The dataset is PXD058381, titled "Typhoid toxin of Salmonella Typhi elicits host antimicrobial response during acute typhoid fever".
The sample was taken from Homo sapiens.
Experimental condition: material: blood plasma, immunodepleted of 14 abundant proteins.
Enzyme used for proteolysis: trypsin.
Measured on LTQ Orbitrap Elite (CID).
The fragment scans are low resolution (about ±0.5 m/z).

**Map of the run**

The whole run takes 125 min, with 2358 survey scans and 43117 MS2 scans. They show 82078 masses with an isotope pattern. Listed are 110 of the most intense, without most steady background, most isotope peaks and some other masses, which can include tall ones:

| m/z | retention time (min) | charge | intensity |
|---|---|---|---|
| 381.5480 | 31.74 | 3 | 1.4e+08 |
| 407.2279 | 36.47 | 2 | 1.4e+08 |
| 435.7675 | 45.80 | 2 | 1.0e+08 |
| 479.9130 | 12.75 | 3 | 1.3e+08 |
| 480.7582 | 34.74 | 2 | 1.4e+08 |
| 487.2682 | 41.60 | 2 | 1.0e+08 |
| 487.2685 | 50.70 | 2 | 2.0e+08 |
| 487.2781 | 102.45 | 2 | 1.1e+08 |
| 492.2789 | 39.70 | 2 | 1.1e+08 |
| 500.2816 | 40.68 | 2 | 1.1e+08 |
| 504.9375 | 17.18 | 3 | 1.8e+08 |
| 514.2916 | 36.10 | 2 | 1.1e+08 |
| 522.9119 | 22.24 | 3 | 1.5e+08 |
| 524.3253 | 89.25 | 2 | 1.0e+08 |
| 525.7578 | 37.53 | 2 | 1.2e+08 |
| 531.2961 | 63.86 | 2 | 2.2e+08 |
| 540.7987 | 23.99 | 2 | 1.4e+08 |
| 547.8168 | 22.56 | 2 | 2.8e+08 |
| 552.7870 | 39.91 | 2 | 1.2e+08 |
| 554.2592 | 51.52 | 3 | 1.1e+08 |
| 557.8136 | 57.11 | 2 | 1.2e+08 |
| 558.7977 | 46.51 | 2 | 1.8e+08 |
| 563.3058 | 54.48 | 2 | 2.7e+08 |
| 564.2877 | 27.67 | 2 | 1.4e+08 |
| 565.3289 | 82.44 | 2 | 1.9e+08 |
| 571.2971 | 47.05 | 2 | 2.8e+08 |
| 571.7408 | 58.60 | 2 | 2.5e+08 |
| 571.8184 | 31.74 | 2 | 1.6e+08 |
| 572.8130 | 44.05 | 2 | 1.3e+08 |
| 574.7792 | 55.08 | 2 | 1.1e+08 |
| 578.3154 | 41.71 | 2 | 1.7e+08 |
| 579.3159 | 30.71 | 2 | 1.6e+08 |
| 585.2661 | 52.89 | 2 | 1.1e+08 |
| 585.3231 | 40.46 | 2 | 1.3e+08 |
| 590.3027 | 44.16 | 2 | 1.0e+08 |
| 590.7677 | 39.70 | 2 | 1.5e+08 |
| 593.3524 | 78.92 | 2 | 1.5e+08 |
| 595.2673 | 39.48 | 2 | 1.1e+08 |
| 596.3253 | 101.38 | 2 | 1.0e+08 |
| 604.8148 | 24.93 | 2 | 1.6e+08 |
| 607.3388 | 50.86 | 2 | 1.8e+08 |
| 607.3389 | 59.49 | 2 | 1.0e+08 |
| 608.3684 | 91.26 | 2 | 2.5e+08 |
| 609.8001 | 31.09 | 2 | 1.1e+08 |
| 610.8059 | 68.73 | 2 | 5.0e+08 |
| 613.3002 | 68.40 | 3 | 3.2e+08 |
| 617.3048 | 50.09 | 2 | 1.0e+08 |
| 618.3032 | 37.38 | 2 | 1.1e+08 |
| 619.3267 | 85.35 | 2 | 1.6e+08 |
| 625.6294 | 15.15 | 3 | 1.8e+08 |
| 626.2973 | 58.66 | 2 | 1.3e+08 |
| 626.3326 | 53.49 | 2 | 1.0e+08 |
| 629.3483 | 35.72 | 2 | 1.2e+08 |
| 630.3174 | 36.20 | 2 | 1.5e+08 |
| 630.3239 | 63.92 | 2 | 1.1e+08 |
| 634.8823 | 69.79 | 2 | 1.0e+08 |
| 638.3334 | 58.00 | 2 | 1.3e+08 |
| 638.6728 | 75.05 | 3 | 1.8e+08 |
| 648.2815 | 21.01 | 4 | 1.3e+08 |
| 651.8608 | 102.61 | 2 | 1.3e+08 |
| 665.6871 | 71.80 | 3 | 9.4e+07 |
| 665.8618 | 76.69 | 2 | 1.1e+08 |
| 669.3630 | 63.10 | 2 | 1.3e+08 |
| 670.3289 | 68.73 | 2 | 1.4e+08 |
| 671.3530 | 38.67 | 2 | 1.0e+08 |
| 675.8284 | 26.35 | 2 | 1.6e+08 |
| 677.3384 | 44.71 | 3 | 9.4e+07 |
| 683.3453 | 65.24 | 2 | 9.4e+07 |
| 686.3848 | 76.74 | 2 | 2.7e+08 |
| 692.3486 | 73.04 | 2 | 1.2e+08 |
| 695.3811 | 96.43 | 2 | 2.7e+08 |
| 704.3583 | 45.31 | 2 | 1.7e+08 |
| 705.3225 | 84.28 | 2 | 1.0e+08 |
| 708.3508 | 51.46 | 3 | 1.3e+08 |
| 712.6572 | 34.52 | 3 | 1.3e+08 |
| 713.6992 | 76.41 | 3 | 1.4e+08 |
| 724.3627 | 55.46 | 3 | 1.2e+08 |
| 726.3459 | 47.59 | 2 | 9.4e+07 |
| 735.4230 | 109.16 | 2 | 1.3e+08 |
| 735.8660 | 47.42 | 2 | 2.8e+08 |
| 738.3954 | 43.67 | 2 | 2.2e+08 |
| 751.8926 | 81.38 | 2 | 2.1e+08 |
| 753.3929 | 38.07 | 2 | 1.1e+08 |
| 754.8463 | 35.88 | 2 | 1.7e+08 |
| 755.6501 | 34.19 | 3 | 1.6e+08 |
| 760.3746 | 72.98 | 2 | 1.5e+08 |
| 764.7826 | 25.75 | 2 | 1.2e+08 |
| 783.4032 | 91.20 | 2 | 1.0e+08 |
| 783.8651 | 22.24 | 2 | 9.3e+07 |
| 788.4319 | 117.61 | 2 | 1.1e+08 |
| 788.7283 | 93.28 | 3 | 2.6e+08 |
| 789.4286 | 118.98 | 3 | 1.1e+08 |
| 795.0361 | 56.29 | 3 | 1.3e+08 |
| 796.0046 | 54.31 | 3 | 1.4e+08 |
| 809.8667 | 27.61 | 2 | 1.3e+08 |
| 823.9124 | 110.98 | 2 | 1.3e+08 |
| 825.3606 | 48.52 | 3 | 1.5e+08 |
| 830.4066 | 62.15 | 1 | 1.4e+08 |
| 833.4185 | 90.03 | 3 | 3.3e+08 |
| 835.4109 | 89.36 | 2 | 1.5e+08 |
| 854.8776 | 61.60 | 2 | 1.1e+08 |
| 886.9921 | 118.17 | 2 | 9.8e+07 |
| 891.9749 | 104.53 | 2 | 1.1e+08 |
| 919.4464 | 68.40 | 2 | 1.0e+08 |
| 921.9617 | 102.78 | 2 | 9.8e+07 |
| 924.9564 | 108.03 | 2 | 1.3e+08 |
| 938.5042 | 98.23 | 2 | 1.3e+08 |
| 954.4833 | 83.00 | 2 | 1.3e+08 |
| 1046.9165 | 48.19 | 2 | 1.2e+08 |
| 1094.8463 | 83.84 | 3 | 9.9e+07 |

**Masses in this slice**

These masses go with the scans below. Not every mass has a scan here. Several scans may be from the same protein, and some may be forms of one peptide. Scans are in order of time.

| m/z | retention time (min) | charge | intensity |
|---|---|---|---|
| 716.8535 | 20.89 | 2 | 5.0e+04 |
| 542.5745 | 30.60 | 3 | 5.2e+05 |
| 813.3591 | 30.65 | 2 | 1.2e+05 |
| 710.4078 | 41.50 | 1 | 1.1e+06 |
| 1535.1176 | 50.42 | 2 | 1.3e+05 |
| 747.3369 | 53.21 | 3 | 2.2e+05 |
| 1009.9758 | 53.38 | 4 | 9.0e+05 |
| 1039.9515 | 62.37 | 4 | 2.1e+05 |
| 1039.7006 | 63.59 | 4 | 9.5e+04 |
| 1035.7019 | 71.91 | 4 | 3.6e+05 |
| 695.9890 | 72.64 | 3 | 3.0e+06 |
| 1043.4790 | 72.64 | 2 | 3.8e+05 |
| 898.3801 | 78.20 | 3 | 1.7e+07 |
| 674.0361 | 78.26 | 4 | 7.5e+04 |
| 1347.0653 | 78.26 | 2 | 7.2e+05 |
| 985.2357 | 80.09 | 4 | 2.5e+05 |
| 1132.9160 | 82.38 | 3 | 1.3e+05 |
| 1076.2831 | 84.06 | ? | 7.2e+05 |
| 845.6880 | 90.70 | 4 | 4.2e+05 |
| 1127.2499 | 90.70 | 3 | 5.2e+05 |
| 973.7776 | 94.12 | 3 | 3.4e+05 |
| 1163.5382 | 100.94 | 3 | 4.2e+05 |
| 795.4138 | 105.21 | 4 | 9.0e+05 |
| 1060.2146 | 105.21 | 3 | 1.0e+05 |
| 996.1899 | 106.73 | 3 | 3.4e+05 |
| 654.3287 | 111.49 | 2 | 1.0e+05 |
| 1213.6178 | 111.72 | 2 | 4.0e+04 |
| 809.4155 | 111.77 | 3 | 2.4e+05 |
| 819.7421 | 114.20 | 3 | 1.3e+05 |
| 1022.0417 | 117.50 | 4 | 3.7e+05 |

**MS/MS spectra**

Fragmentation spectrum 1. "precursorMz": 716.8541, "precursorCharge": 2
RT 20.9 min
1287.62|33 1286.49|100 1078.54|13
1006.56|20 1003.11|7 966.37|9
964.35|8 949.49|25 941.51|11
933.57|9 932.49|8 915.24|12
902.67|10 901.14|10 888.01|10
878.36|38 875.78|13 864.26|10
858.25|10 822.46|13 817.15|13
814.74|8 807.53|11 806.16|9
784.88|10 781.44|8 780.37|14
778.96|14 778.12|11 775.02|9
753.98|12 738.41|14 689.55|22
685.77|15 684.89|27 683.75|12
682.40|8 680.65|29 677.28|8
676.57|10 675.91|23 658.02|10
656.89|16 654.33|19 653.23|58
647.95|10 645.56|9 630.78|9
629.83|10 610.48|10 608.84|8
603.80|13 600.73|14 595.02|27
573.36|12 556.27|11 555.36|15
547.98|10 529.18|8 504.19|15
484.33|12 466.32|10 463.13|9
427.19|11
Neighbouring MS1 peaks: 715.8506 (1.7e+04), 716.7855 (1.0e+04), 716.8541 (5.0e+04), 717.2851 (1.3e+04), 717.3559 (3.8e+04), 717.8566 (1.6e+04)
Annotated peaks: 427.19: y3, 484.33: b4, 555.36: b5, 603.80: y10^2+, 653.23: y5, 654.33: y5 iso1, 780.37: b7, 878.36: y7, 949.49: y8, 1006.56: b9, 1078.54: y9, 1286.49: b11, 1287.62: b11 iso1
Leading candidate: LIQEAPKPEC[Trioxidation]EK
Estimated confidence: good
Other possibilities: -

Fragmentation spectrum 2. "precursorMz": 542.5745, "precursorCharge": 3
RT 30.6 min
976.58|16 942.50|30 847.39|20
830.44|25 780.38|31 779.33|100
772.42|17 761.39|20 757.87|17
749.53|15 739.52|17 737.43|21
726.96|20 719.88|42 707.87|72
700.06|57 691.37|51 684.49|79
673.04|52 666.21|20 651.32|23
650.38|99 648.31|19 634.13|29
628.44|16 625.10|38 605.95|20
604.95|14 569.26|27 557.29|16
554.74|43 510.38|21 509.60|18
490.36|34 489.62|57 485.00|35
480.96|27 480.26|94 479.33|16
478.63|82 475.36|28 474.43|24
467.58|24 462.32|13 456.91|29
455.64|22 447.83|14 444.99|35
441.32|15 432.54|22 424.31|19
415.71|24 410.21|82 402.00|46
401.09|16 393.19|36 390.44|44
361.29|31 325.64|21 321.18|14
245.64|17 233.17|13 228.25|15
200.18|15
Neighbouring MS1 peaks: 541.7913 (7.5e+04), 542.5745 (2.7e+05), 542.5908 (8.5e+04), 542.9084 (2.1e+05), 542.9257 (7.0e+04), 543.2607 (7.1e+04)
Annotated peaks: 200.18: a2, 228.25: b2, 361.29: y2, 390.44: y5^2+, 424.31: b7^2+, 490.36: y3, 557.29: y8^2+, 650.38: y4, 651.32: y4 iso1, 684.49: b6, 700.06: y10^2+, 761.39: y5-18, 779.33: y5, 780.38: y5 iso1, 942.50: y6, 976.58: b8
Leading candidate: NLRENGYEC[Carbamidomethyl]EWR
Estimated confidence: firm
Other possibilities: -

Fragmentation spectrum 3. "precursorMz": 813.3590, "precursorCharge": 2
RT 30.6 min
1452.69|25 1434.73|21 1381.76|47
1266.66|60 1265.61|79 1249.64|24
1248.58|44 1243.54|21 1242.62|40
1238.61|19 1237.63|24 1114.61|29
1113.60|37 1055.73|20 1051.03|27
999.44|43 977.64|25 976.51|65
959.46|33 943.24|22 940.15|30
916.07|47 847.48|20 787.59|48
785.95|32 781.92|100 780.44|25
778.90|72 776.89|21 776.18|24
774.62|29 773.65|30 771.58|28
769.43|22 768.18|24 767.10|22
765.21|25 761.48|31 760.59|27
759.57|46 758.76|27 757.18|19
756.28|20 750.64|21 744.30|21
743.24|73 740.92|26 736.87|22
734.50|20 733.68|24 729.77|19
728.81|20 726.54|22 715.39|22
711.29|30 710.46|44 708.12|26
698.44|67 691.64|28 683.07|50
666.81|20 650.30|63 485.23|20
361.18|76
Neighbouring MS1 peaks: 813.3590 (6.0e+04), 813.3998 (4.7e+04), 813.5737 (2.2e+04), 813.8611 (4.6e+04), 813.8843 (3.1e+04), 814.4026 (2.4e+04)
The same neutral mass as scan 2, at another charge and at about the same time. The peaks in common include that scan's b8, y2 and y4.
Annotated peaks: 361.18: y2, 485.23: a4, 650.30: y4, 726.54: b11^2+, 847.48: b7, 976.51: b8, 977.64: b8 iso1, 999.44: y7, 1113.60: y8, 1114.61: y8 iso1, 1242.62: y9, 1243.54: y9 iso1, 1265.61: b10, 1266.66: b10 iso1, 1434.73: b11-17
Leading candidate: NLRENGYEC[Carbamidomethyl]EWR
Estimated confidence: firm
Other possibilities: -

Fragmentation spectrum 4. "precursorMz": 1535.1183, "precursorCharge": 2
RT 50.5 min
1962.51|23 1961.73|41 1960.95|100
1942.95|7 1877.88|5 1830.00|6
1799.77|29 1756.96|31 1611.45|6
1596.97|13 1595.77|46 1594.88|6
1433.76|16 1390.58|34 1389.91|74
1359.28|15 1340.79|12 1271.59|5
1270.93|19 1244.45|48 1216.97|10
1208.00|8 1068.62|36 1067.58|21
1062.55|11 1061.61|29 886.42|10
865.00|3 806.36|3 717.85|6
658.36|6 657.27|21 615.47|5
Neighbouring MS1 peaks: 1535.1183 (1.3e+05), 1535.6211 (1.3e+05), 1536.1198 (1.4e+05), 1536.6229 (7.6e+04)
Annotated peaks: no assignments
Leading candidate: no peptide assigned

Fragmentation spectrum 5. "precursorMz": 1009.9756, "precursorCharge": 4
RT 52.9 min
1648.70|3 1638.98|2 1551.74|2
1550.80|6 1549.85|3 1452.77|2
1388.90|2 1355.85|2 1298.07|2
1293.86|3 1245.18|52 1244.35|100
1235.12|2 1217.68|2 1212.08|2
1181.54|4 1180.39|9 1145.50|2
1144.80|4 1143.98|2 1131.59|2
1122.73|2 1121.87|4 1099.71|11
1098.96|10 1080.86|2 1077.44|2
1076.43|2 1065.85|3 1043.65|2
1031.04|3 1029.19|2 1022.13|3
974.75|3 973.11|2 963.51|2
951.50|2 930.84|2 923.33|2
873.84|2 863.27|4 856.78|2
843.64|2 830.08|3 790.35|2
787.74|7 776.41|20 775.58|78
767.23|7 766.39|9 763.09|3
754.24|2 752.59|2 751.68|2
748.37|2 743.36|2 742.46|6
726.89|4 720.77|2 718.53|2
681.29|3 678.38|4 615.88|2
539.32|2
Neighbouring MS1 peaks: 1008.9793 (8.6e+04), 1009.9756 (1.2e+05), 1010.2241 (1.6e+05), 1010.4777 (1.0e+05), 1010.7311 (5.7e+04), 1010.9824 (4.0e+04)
Annotated peaks: 678.38: y12^2+, 681.29: b6, 726.89: y13^2+, 742.46: y6, 743.36: y6 iso1, 766.39: y14-18^2+, 775.58: y14^2+, 1098.96: b31^3+, 1144.80: y21-18^2+, 1180.39: b22^2+, 1244.35: b23^2+, 1355.85: y12, 1549.85: y14
Leading candidate: SLPMDHPDSSQHGPPFEGQSQVQPPPSQEATPLQQEK selected as M+1
Estimated confidence: good
Other possibilities: -

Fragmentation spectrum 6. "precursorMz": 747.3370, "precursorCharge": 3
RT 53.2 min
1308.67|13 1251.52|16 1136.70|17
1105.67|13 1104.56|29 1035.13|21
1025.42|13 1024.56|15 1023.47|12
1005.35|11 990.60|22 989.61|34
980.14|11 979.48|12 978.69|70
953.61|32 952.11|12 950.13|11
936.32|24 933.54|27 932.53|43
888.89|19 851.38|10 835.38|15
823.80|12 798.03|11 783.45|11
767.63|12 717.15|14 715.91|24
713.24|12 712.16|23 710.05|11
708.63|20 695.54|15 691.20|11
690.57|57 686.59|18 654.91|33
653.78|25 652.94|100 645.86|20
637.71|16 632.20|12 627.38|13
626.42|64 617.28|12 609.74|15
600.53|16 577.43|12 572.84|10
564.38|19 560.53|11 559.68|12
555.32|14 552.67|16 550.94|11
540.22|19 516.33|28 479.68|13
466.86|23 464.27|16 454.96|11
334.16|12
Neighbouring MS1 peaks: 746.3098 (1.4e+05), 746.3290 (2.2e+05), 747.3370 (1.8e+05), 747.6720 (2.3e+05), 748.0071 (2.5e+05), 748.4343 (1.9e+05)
Annotated peaks: 626.42: y10^2+, 637.71: b13^2+, 690.57: y11^2+, 989.61: b10, 990.60: b10 iso1, 1005.35: y8-18, 1023.47: y8, 1024.56: b19-18^2+, 1251.52: y10
Leading candidate: TSAPSGVFLEN[Ammonia-loss]MGGPYC[Carbamidomethyl]QWR
Estimated confidence: speculative
Other possibilities: -

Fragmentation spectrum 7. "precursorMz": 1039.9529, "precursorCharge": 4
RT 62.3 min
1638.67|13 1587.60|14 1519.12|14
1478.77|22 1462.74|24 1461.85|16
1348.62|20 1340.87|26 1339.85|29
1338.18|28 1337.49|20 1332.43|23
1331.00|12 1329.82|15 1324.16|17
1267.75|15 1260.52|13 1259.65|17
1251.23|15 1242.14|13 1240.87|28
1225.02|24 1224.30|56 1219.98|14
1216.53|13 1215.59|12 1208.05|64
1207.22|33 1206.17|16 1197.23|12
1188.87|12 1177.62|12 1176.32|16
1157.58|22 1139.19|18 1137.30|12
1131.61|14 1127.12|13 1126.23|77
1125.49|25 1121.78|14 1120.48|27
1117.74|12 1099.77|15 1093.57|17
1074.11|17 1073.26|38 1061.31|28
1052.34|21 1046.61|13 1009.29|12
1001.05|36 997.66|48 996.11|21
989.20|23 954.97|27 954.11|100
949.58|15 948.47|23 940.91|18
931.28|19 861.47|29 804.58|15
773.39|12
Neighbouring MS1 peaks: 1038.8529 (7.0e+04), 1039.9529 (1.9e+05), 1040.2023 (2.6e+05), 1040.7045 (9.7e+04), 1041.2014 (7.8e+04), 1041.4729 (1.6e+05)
Annotated peaks: 804.58: y7 or b6, 861.47: y8, 940.91: b16^2+, 948.47: y9, 949.58: y9 iso1, 954.11: y18^2+, 997.66: b17^2+, 1120.48: y11, 1125.49: b19^2+, 1207.22: b33^3+ or y33-18^3+, 1216.53: b10-18, 1224.30: y23^2+, 1259.65: y24^2+, 1324.16: b23^2+, 1339.85: y25^2+, 1348.62: b11-17, 1461.85: y27^2+, 1478.77: b12, 1638.67: b13
Leading candidate: QLYDHM[Oxidation]IDDSMIC[Carbamidomethyl]AGNLQKPGQDTC[Carbamidomethyl]QGDSGGPLTC[Carbamidomethyl]EK selected as M+1
Estimated confidence: good
Other possibilities: -

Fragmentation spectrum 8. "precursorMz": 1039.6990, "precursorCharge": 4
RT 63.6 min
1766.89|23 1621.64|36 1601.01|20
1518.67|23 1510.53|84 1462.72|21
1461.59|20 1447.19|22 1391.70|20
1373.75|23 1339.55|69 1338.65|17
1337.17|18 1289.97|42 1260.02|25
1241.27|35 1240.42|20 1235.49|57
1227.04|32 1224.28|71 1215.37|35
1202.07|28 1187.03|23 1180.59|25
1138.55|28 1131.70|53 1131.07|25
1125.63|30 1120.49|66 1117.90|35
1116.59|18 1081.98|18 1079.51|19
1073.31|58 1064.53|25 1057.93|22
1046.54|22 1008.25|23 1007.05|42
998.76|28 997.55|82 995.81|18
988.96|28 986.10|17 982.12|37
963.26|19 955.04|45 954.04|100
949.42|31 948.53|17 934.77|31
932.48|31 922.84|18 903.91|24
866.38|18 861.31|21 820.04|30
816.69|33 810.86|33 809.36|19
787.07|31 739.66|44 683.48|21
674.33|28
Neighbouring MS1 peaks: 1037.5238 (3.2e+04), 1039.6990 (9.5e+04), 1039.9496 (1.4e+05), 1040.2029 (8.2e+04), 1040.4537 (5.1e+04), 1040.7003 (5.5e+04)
Annotated peaks: 683.48: b11^2+, 816.69: y23^3+, 820.04: b13^2+, 861.31: y8, 948.53: y9, 954.04: y18^2+, 997.55: b17^2+, 1046.54: y10-17, 1081.98: y20^2+, 1116.59: b19-18^2+, 1120.49: y11, 1125.63: b19^2+, 1138.55: y21^2+, 1224.28: y23^2+, 1241.27: b34^3+, 1260.02: y24^2+, 1339.55: y25^2+, 1461.59: b12-17, 1462.72: b12-17 iso1, 1518.67: b26^2+, 1766.89: b15
Leading candidate: QLYDHMIDDSM[Oxidation]IC[Carbamidomethyl]AGNLQKPGQDTC[Carbamidomethyl]QGDSGGPLTC[Carbamidomethyl]EK
Estimated confidence: tentative
Other possibilities: QLYDHM[Oxidation]IDDSMIC[Carbamidomethyl]AGNLQKPGQDTC[Carbamidomethyl]QGDSGGPLTC[Carbamidomethyl]EK - tentative

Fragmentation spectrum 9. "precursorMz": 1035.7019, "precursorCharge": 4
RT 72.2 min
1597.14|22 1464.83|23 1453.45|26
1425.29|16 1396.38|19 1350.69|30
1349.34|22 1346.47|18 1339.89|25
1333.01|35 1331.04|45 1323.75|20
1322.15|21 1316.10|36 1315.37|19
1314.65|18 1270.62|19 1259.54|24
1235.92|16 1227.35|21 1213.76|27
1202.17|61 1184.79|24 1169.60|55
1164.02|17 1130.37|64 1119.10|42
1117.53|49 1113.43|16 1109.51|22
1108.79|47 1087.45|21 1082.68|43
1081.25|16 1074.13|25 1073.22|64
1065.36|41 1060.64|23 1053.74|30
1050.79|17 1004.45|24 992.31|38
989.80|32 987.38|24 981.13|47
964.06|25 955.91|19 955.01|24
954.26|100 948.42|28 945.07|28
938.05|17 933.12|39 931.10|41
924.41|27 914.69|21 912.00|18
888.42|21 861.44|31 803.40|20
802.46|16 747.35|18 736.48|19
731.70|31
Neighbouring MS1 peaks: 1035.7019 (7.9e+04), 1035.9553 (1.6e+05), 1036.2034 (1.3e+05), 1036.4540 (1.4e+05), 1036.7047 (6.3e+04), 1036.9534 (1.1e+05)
Annotated peaks: 747.35: y6, 861.44: y8, 931.10: y26^3+, 933.12: b16^2+, 948.42: y9, 954.26: y18^2+, 989.80: b17^2+, 1053.74: b18^2+, 1113.43: b9-18, 1117.53: b19^2+, 1202.17: b33^3+, 1259.54: y24^2+, 1316.10: b23^2+, 1339.89: y25^2+, 1396.38: y26^2+, 1597.14: b28^2+
Leading candidate: QLYDHMIDDSMIC[Carbamidomethyl]AGNLQKPGQDTC[Carbamidomethyl]QGDSGGPLTC[Carbamidomethyl]EK
Estimated confidence: good
Other possibilities: -

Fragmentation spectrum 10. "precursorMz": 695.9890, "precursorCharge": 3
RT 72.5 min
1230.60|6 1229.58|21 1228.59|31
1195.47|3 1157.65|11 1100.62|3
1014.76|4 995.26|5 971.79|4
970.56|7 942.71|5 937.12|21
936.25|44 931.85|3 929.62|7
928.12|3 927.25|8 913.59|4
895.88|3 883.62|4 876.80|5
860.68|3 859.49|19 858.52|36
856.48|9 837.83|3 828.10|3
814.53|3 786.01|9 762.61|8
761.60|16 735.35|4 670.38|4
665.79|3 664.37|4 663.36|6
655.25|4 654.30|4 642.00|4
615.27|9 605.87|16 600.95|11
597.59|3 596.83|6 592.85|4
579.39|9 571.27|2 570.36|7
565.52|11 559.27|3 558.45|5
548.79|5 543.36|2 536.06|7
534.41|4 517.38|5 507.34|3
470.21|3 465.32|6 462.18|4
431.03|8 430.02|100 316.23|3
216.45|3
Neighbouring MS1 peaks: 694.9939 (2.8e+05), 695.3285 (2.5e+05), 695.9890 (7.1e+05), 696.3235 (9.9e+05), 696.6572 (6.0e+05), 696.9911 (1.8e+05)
Annotated peaks: 430.02: y7^2+, 465.32: y8^2+, 517.38: y4, 558.45: y9^2+, 579.39: b9^2+, 605.87: b10-18^2+, 663.36: b11^2+, 761.60: y6, 762.61: y6 iso1, 858.52: y7, 859.49: y7 iso1, 929.62: y8, 936.25: y15^2+, 970.56: b16^2+, 1157.65: b9, 1228.59: b10, 1229.58: b10 iso1
Leading candidate: SQC[Carbamidomethyl]LEDHTWAPPFPIC[Carbamidomethyl]K
Estimated confidence: firm
Other possibilities: -

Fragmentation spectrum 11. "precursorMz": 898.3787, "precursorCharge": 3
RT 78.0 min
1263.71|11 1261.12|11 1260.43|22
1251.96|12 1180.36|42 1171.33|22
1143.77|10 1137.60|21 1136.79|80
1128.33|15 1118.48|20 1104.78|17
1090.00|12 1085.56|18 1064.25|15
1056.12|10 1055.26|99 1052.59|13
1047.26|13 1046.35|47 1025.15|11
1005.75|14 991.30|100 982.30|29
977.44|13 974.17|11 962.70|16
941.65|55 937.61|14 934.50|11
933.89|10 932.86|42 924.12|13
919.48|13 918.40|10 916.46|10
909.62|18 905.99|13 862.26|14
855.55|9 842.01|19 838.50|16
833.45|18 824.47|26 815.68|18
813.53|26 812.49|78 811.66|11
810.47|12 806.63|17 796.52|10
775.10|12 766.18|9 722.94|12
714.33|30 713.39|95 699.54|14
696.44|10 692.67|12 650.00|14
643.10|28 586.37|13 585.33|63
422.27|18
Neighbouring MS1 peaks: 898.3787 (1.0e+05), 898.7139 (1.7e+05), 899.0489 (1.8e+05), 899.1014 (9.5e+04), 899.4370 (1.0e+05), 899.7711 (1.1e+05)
Annotated peaks: 422.27: y3, 585.33: y4, 586.37: y4 iso1, 713.39: y5, 714.33: y5 iso1, 810.47: a7, 812.49: y6, 813.53: y6 iso1, 824.47: b14^2+, 838.50: b7, 905.99: b15^2+, 919.48: b8-18 or y15-18^2+, 941.65: b16^2+, 991.30: b17^2+, 1046.35: y8 or b18-18^2+, 1052.59: b9, 1055.26: b18^2+, 1136.79: b19^2+, 1180.36: b20^2+
Leading candidate: GNDDHWIVDTDYDTYAVQYSC[Carbamidomethyl]R
Estimated confidence: firm
Other possibilities: -

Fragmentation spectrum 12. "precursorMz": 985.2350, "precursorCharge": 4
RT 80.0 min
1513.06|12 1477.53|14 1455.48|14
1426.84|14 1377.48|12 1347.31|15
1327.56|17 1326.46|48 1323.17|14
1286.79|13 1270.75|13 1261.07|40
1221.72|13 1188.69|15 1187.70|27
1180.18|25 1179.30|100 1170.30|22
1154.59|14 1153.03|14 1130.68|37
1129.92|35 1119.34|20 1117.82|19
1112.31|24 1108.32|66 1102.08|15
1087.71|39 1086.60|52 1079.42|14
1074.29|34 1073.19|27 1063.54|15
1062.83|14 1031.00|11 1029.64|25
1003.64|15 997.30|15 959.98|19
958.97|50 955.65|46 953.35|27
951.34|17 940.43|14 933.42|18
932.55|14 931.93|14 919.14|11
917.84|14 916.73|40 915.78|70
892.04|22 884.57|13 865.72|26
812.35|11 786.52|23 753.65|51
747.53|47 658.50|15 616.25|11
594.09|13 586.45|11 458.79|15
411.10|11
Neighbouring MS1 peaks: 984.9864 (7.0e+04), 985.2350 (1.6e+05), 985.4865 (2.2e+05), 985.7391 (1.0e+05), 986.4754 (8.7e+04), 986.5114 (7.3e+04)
Annotated peaks: 616.25: b5, 747.53: y6, 753.65: b20^3+, 931.93: b16^2+, 1029.64: y9, 1073.19: b19^2+, 1086.60: y10, 1087.71: y10 iso1, 1108.32: y30^3+, 1129.92: b20^2+, 1170.30: b21-18^2+, 1179.30: b21^2+, 1187.70: y11, 1188.69: y11 iso1, 1261.07: b22^2+, 1286.79: y12, 1326.46: b23^2+
Leading candidate: YLSDHSFLVSQGDREQAPNLVYMVTGNPASDEIKR selected as M+1
Estimated confidence: fair
Other possibilities: YLSDHSFLVSQGDREQAPN[Deamidated]LVYMVTGNPASDEIKR - speculative

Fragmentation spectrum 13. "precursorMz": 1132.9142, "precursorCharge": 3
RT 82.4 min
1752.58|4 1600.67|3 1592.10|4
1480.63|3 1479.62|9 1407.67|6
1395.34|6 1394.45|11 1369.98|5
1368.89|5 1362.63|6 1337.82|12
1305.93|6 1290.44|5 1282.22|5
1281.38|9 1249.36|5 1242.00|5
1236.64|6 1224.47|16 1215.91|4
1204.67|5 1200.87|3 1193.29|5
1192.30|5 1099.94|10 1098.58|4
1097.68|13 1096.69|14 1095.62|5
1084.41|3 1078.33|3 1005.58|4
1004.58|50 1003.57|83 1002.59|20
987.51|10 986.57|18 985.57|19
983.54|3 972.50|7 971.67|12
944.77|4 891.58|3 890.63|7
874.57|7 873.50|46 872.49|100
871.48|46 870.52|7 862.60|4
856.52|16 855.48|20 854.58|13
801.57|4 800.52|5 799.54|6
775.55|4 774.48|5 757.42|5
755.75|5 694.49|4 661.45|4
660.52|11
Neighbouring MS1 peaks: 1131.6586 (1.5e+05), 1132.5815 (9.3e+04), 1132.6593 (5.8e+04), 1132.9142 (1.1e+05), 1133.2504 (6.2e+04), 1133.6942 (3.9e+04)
Annotated peaks: 660.52: y6, 661.45: y6 iso1, 757.42: y7-18, 871.48: y16-18^2+, 971.67: y9, 972.50: y9 iso1, 1002.59: y18^2+, 1099.94: y10 or y30^3+, 1224.47: y22^2+, 1479.62: y27^2+
Leading candidate: VPNQGIIINPM[Oxidation]LSDETNIC[Carbamidomethyl]N[Deamidated]GKPVDGLTTLR
Estimated confidence: tentative
Other possibilities: VPNQGIIINPM[Oxidation]LSDETNIC[Carbamidomethyl]NGKPVDGLTTLR selected as M+1 - speculative

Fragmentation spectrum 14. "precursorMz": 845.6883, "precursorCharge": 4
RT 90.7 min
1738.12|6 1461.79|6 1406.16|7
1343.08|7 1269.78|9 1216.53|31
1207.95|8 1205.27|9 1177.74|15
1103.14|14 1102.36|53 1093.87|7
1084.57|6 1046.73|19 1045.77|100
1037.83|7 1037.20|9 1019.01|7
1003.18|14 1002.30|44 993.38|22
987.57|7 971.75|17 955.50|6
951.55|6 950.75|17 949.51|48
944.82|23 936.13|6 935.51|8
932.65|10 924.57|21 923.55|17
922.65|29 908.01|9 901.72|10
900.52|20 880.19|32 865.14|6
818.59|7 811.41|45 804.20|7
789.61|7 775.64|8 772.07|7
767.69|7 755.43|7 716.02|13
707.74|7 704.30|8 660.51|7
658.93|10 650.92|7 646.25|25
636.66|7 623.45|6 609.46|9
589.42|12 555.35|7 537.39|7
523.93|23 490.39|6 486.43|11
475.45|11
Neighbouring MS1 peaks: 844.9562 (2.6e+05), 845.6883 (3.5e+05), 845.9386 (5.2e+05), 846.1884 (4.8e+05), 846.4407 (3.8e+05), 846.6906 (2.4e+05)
Annotated peaks: 475.45: b9^2+, 486.43: y9^2+, 490.39: y4, 523.93: b10^2+, 589.42: b11^2+, 609.46: b6, 646.25: b12^2+, 660.51: y6, 716.02: y13^2+, 775.64: y7, 811.41: b15^2+ or y22^3+, 818.59: b8-17, 880.19: y16^2+, 924.57: y25^3+, 932.65: b9-17, 935.51: y17-18^2+, 944.82: y17^2+, 949.51: b9, 971.75: y9, 1002.30: y18^2+, 1045.77: y19^2+, 1102.36: y20^2+, 1177.74: b11, 1205.27: b22^2+, 1216.53: y22^2+
Leading candidate: VPNQGIIINPMLSDETNIC[Carbamidomethyl]NGKPVDGLTTLR
Estimated confidence: firm
Other possibilities: -

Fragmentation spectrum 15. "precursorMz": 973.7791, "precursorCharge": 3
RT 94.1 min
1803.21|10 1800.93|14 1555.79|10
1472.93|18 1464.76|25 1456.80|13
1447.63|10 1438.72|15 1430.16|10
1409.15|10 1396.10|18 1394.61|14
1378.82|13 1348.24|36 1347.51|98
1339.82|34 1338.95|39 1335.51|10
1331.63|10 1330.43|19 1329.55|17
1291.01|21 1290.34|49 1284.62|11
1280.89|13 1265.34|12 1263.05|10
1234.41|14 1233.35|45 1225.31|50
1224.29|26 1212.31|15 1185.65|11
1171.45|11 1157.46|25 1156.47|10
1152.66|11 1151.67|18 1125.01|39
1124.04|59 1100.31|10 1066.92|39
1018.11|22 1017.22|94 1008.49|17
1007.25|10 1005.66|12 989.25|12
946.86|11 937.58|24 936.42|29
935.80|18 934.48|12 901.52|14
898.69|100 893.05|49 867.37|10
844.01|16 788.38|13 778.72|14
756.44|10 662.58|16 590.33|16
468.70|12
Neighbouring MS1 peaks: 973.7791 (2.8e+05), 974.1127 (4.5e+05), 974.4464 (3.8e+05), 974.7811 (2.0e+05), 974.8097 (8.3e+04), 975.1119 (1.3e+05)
Annotated peaks: 590.33: y5, 778.72: y14^2+, 788.38: b6, 844.01: y15^2+, 898.69: y23^3+, 901.52: y16^2+, 935.80: b16^2+ or y8, 936.42: y24^3+, 1017.22: y18^2+, 1066.92: y19^2+, 1124.04: y20^2+, 1151.67: y10, 1152.66: y10 iso1, 1224.29: y21-18^2+, 1233.35: y21^2+, 1290.34: y22^2+, 1347.51: y23^2+, 1456.80: y13, 1555.79: y14
Leading candidate: LLNNW[Dioxidation]DVC[Carbamidomethyl]ADMVGTFTDTEDPAKFK
Estimated confidence: good
Other possibilities: -

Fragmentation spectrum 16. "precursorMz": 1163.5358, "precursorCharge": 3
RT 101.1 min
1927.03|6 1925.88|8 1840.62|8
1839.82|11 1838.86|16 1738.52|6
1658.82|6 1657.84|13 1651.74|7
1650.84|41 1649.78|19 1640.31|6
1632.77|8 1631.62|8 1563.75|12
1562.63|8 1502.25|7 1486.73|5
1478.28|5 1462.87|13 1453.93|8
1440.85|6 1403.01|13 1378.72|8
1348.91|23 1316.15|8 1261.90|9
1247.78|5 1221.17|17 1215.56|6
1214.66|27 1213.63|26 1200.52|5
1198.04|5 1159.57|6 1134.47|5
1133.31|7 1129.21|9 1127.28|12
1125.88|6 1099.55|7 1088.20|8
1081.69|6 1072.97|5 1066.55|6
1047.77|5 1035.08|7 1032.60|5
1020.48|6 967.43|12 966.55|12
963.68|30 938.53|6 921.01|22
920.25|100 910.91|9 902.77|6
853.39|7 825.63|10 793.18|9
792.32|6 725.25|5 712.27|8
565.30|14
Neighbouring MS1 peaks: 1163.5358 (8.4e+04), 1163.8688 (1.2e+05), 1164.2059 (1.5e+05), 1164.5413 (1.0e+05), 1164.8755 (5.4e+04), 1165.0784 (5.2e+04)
Annotated peaks: 565.30: y4, 725.25: b11^2+, 792.32: y6, 825.63: b13^2+, 853.39: b7, 920.25: y15^2+, 938.53: a8, 963.68: y16^2+, 966.55: b8, 1020.48: y17^2+, 1088.20: y26^3+ or b18^2+, 1099.55: y8, 1129.21: b19-18^2+, 1214.66: y9, 1215.56: y9 iso1, 1261.90: y20^2+, 1348.91: b22^2+, 1403.01: y23^2+, 1453.93: b24-18^2+, 1462.87: b24^2+, 1562.63: b12, 1631.62: y26^2+ or b13-18, 1649.78: b13, 1657.84: b27^2+
Leading candidate: NIWRDPALC[Carbamidomethyl]C[Carbamidomethyl]YLSPGDEQVN[Deamidated]C[Carbamidomethyl]FNINYLR
Estimated confidence: tentative
Other possibilities: NIWRDPALC[Carbamidomethyl]C[Carbamidomethyl]YLSPGDEQVNC[Carbamidomethyl]FNINYLR selected as M+1 - speculative; NIWRDPALC[Carbamidomethyl]C[Carbamidomethyl]YLSPGDEQ[Deamidated]VNC[Carbamidomethyl]FNINYLR - speculative

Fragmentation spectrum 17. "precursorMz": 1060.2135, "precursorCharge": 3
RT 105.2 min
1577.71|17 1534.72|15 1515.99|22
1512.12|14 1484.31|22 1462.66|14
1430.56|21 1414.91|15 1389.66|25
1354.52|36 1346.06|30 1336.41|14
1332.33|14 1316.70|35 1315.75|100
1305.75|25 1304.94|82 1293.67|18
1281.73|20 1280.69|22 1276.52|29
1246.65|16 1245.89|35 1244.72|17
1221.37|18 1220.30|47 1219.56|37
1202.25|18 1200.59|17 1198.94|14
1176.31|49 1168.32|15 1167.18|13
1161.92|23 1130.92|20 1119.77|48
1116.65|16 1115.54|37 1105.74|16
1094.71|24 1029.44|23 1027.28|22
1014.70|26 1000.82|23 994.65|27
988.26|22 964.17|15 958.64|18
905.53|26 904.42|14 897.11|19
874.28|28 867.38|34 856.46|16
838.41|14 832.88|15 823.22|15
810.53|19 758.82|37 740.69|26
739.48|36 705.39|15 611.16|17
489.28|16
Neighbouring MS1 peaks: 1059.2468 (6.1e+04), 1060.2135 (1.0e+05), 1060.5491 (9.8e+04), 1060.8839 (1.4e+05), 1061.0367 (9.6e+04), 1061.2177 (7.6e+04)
Annotated peaks: 489.28: y4, 739.48: y6, 758.82: y14^2+, 810.53: y7, 823.22: y15^2+, 832.88: b15^2+, 1000.82: y18^2+, 1115.54: y10, 1116.65: y10 iso1, 1119.77: y20^2+, 1176.31: y21^2+, 1219.56: y22^2+, 1244.72: y11, 1276.52: y23^2+, 1293.67: b12, 1304.94: y24^2+, 1315.75: y12, 1316.70: y12 iso1, 1346.06: b25^2+, 1354.52: y25^2+, 1389.66: b26^2+, 1414.91: y13, 1515.99: y14, 1534.72: b14
Leading candidate: TPC[Carbamidomethyl]LVGLSLTHNQLETVAEGTFAHLSNLR
Estimated confidence: firm
Other possibilities: -

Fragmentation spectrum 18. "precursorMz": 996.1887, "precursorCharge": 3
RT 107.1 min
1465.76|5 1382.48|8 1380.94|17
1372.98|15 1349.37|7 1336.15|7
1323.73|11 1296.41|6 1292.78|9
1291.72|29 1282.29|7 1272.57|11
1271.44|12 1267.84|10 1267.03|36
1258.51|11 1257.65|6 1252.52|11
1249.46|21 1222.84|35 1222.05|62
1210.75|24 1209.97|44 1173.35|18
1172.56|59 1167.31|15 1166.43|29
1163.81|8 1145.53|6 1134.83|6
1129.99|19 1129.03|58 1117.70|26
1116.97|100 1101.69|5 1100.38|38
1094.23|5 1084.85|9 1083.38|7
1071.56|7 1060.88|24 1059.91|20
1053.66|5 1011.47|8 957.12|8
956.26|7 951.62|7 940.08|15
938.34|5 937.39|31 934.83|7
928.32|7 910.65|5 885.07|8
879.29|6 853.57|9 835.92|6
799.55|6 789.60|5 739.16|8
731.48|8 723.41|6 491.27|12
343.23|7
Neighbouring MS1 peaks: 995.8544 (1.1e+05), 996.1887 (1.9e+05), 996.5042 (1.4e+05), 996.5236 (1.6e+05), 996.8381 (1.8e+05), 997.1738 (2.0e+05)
Annotated peaks: no assignments
Leading candidate: unassigned

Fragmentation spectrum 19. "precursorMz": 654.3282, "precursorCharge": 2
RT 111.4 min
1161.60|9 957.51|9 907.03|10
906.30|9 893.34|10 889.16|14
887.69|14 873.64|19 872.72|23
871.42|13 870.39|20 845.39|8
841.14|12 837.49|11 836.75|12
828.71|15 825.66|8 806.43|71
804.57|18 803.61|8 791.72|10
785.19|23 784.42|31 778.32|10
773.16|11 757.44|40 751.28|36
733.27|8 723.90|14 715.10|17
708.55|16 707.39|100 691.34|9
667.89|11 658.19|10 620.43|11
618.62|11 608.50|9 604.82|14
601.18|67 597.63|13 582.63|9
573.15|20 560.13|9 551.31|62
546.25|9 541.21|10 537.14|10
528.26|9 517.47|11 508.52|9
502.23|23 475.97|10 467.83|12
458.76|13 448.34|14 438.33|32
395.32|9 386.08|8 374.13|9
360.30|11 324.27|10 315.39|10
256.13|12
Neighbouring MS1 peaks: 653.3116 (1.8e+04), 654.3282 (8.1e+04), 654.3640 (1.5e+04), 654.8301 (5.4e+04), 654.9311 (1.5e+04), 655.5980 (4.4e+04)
Annotated peaks: 374.13: b3, 438.33: y4, 467.83: y9^2+, 502.23: b4, 517.47: y10^2+, 551.31: y5, 573.15: a5, 601.18: b5, 658.19: b6, 707.39: y7, 708.55: y7 iso1, 757.44: b7, 806.43: y8, 870.39: b8, 871.42: b8 iso1, 957.51: b9, 1161.60: b11
Leading candidate: C[Pyro-carbamidomethyl]MVQVGVISGFK
Estimated confidence: good
Other possibilities: -

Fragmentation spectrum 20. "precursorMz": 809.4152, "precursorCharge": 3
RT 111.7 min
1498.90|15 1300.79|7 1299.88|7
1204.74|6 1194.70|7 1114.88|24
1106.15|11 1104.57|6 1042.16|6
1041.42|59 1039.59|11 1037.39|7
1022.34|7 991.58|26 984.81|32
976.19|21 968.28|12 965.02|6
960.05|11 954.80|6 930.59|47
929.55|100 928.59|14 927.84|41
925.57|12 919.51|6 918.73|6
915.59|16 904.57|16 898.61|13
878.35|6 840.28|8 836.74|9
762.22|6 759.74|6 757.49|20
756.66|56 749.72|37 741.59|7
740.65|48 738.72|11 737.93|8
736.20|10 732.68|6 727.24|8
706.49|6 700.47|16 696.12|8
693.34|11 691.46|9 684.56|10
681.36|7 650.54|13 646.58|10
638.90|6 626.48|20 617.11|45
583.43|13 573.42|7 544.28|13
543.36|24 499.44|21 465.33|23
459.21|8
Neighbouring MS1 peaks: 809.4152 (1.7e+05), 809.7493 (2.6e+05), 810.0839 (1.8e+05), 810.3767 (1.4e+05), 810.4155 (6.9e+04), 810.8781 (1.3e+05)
Annotated peaks: 459.21: b4, 465.33: y9^2+, 499.44: y5, 543.36: y10^2+, 573.42: b5, 617.11: y11^2+, 646.58: y6, 700.47: y7-17, 740.65: b12-18^2+, 749.72: b12^2+, 756.66: y13^2+, 898.61: b8-17, 915.59: b8, 918.73: y16-18^2+, 927.84: y16^2+, 929.55: y9, 930.59: y9 iso1, 984.81: y17^2+, 1041.42: y18^2+, 1114.88: y19^2+, 1194.70: b10
Leading candidate: VVFLNTQLC[Trioxidation]QFRPDAFGGLPR
Estimated confidence: good
Other possibilities: -

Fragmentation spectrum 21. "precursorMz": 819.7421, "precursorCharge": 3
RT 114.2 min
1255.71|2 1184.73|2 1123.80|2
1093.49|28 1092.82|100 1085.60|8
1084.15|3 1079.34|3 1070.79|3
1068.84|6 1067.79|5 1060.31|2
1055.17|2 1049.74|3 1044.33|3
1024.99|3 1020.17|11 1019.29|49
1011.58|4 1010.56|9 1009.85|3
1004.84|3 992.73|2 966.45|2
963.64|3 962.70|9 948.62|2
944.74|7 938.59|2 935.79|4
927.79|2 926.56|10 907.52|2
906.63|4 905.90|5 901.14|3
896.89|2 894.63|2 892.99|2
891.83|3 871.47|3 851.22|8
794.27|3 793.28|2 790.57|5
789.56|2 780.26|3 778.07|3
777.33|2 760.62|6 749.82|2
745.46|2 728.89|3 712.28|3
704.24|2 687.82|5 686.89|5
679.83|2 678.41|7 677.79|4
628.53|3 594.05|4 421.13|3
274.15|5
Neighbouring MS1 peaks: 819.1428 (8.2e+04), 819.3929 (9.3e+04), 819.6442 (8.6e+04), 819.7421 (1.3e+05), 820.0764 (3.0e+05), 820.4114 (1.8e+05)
Annotated peaks: 274.15: y3, 421.13: y4, 686.89: b13^2+, 851.22: y8, 871.47: b8, 905.90: b17^2+, 938.59: y9, 962.70: b18^2+, 1019.29: b19^2+, 1085.60: y10, 1092.82: b20^2+, 1184.73: y11
Leading candidate: KGHIYQGSEADSVFSGFLIFPSA
Estimated confidence: firm
Other possibilities: -

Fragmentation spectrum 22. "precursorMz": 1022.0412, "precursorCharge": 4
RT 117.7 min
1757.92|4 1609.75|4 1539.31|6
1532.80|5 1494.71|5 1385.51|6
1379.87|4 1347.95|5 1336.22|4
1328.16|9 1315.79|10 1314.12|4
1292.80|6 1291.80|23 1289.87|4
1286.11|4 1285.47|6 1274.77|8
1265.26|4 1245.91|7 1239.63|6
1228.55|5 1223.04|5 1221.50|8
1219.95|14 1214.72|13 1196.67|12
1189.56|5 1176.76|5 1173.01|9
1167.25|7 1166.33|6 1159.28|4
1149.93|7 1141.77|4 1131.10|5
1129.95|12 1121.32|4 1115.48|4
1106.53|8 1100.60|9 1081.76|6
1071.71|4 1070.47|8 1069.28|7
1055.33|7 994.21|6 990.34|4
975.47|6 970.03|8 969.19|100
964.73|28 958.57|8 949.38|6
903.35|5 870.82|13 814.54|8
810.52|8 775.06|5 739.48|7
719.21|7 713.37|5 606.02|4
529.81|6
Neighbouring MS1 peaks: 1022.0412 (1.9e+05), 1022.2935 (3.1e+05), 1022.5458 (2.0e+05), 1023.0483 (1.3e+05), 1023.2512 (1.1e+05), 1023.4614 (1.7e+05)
Annotated peaks: 529.81: y9^2+, 739.48: y6, 810.52: y7, 1069.28: y19^2+, 1115.48: y10, 1129.95: y31^3+, 1173.01: y32-18^3+ or y32-17^3+, 1219.95: y22^2+, 1291.80: y36^3+, 1315.79: y12, 1385.51: b26^2+, 1539.31: y28^2+, 1757.92: y16
Leading candidate: VLPAGLFAHTPC[Carbamidomethyl]LVGLSLTHNQLETVAEGTFAHLSNLR selected as M+1
Estimated confidence: tentative
Other possibilities: VLPAGLFAHTPC[Carbamidomethyl]LVGLSLTHN[Deamidated]QLETVAEGTFAHLSNLR - speculative

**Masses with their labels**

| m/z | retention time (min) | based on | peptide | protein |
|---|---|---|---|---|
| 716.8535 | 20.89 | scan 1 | LIQEAPKPEC[Trioxidation]EK | C4BPB |
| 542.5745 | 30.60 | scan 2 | NLRENGYEC[Carbamidomethyl]EWR | VWF |
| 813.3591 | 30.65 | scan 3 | NLRENGYEC[Carbamidomethyl]EWR | VWF |
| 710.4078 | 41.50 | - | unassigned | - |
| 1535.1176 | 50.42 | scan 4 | unassigned | - |
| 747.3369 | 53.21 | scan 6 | TSAPSGVFLEN[Ammonia-loss]MGGPYC[Carbamidomethyl]QWR (only a guess) | CNTNAP1, if the peptide is right |
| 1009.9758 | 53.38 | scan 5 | SLPMDHPDSSQHGPPFEGQSQVQPPPSQEATPLQQEK selected as M+1 | ECM1 |
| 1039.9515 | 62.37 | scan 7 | QLYDHM[Oxidation]IDDSMIC[Carbamidomethyl]AGNLQKPGQDTC[Carbamidomethyl]QGDSGGPLTC[Carbamidomethyl]EK selected as M+1 | HABP2 |
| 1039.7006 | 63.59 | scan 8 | QLYDHMIDDSM[Oxidation]IC[Carbamidomethyl]AGNLQKPGQDTC[Carbamidomethyl]QGDSGGPLTC[Carbamidomethyl]EK (site uncertain) | HABP2 |
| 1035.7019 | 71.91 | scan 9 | QLYDHMIDDSMIC[Carbamidomethyl]AGNLQKPGQDTC[Carbamidomethyl]QGDSGGPLTC[Carbamidomethyl]EK | HABP2 |
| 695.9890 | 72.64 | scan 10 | SQC[Carbamidomethyl]LEDHTWAPPFPIC[Carbamidomethyl]K | C4BPB |
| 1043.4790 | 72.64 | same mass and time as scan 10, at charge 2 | SQC[Carbamidomethyl]LEDHTWAPPFPIC[Carbamidomethyl]K | C4BPB |
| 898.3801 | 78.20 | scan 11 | GNDDHWIVDTDYDTYAVQYSC[Carbamidomethyl]R | RBP4 |
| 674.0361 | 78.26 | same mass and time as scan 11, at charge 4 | GNDDHWIVDTDYDTYAVQYSC[Carbamidomethyl]R | RBP4 |
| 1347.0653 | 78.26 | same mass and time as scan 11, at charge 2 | GNDDHWIVDTDYDTYAVQYSC[Carbamidomethyl]R | RBP4 |
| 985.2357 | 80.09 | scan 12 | YLSDHSFLVSQGDREQAPNLVYMVTGNPASDEIKR selected as M+1 (modification uncertain) | VWF |
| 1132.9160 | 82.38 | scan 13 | VPNQGIIINPM[Oxidation]LSDETNIC[Carbamidomethyl]N[Deamidated]GKPVDGLTTLR (uncertain) | PRG4, if the peptide is right |
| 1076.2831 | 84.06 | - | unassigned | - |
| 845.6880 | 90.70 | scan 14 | VPNQGIIINPMLSDETNIC[Carbamidomethyl]NGKPVDGLTTLR | PRG4 |
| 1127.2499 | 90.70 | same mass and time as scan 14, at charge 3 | VPNQGIIINPMLSDETNIC[Carbamidomethyl]NGKPVDGLTTLR | PRG4 |
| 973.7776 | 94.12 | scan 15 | LLNNW[Dioxidation]DVC[Carbamidomethyl]ADMVGTFTDTEDPAKFK | RBP4 |
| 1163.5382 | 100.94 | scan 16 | NIWRDPALC[Carbamidomethyl]C[Carbamidomethyl]YLSPGDEQVN[Deamidated]C[Carbamidomethyl]FNINYLR (uncertain) | ECM1, if the peptide is right |
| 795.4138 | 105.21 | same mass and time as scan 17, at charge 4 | TPC[Carbamidomethyl]LVGLSLTHNQLETVAEGTFAHLSNLR | CPN2 |
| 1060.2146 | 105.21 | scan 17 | TPC[Carbamidomethyl]LVGLSLTHNQLETVAEGTFAHLSNLR | CPN2 |
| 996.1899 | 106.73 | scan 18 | unassigned | - |
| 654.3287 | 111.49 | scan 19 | C[Pyro-carbamidomethyl]MVQVGVISGFK | VWF |
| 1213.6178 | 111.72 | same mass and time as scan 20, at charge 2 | VVFLNTQLC[Trioxidation]QFRPDAFGGLPR | CPN2 |
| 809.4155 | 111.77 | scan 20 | VVFLNTQLC[Trioxidation]QFRPDAFGGLPR | CPN2 |
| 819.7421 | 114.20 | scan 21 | KGHIYQGSEADSVFSGFLIFPSA | C1QA |
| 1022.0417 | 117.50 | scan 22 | VLPAGLFAHTPC[Carbamidomethyl]LVGLSLTHNQLETVAEGTFAHLSNLR selected as M+1 (uncertain) | CPN2, if the peptide is right |

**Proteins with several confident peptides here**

- Scans 1 and 10: 2 peptides of C4b-binding protein beta chain (C4BPB, P20851). These scans cover residues 119-135 and 193-204 of its 252 residues.
- Scans 2, 3, 12 and 19: 3 peptides of von Willebrand factor (VWF, P04275). These scans cover residues 1134-1145, 1584-1618 and 2605-2616 of its 2813 residues.
- Scans 11 and 15: 2 peptides of Retinol-binding protein 4 (RBP4, P02753). These scans cover residues 81-105 and 118-139 of its 201 residues.
- Scans 17 and 20: 2 peptides of Carboxypeptidase N subunit 2 (CPN2, P22792). These scans cover residues 78-98 and 288-316 of its 545 residues. Scan 22 may belong here too.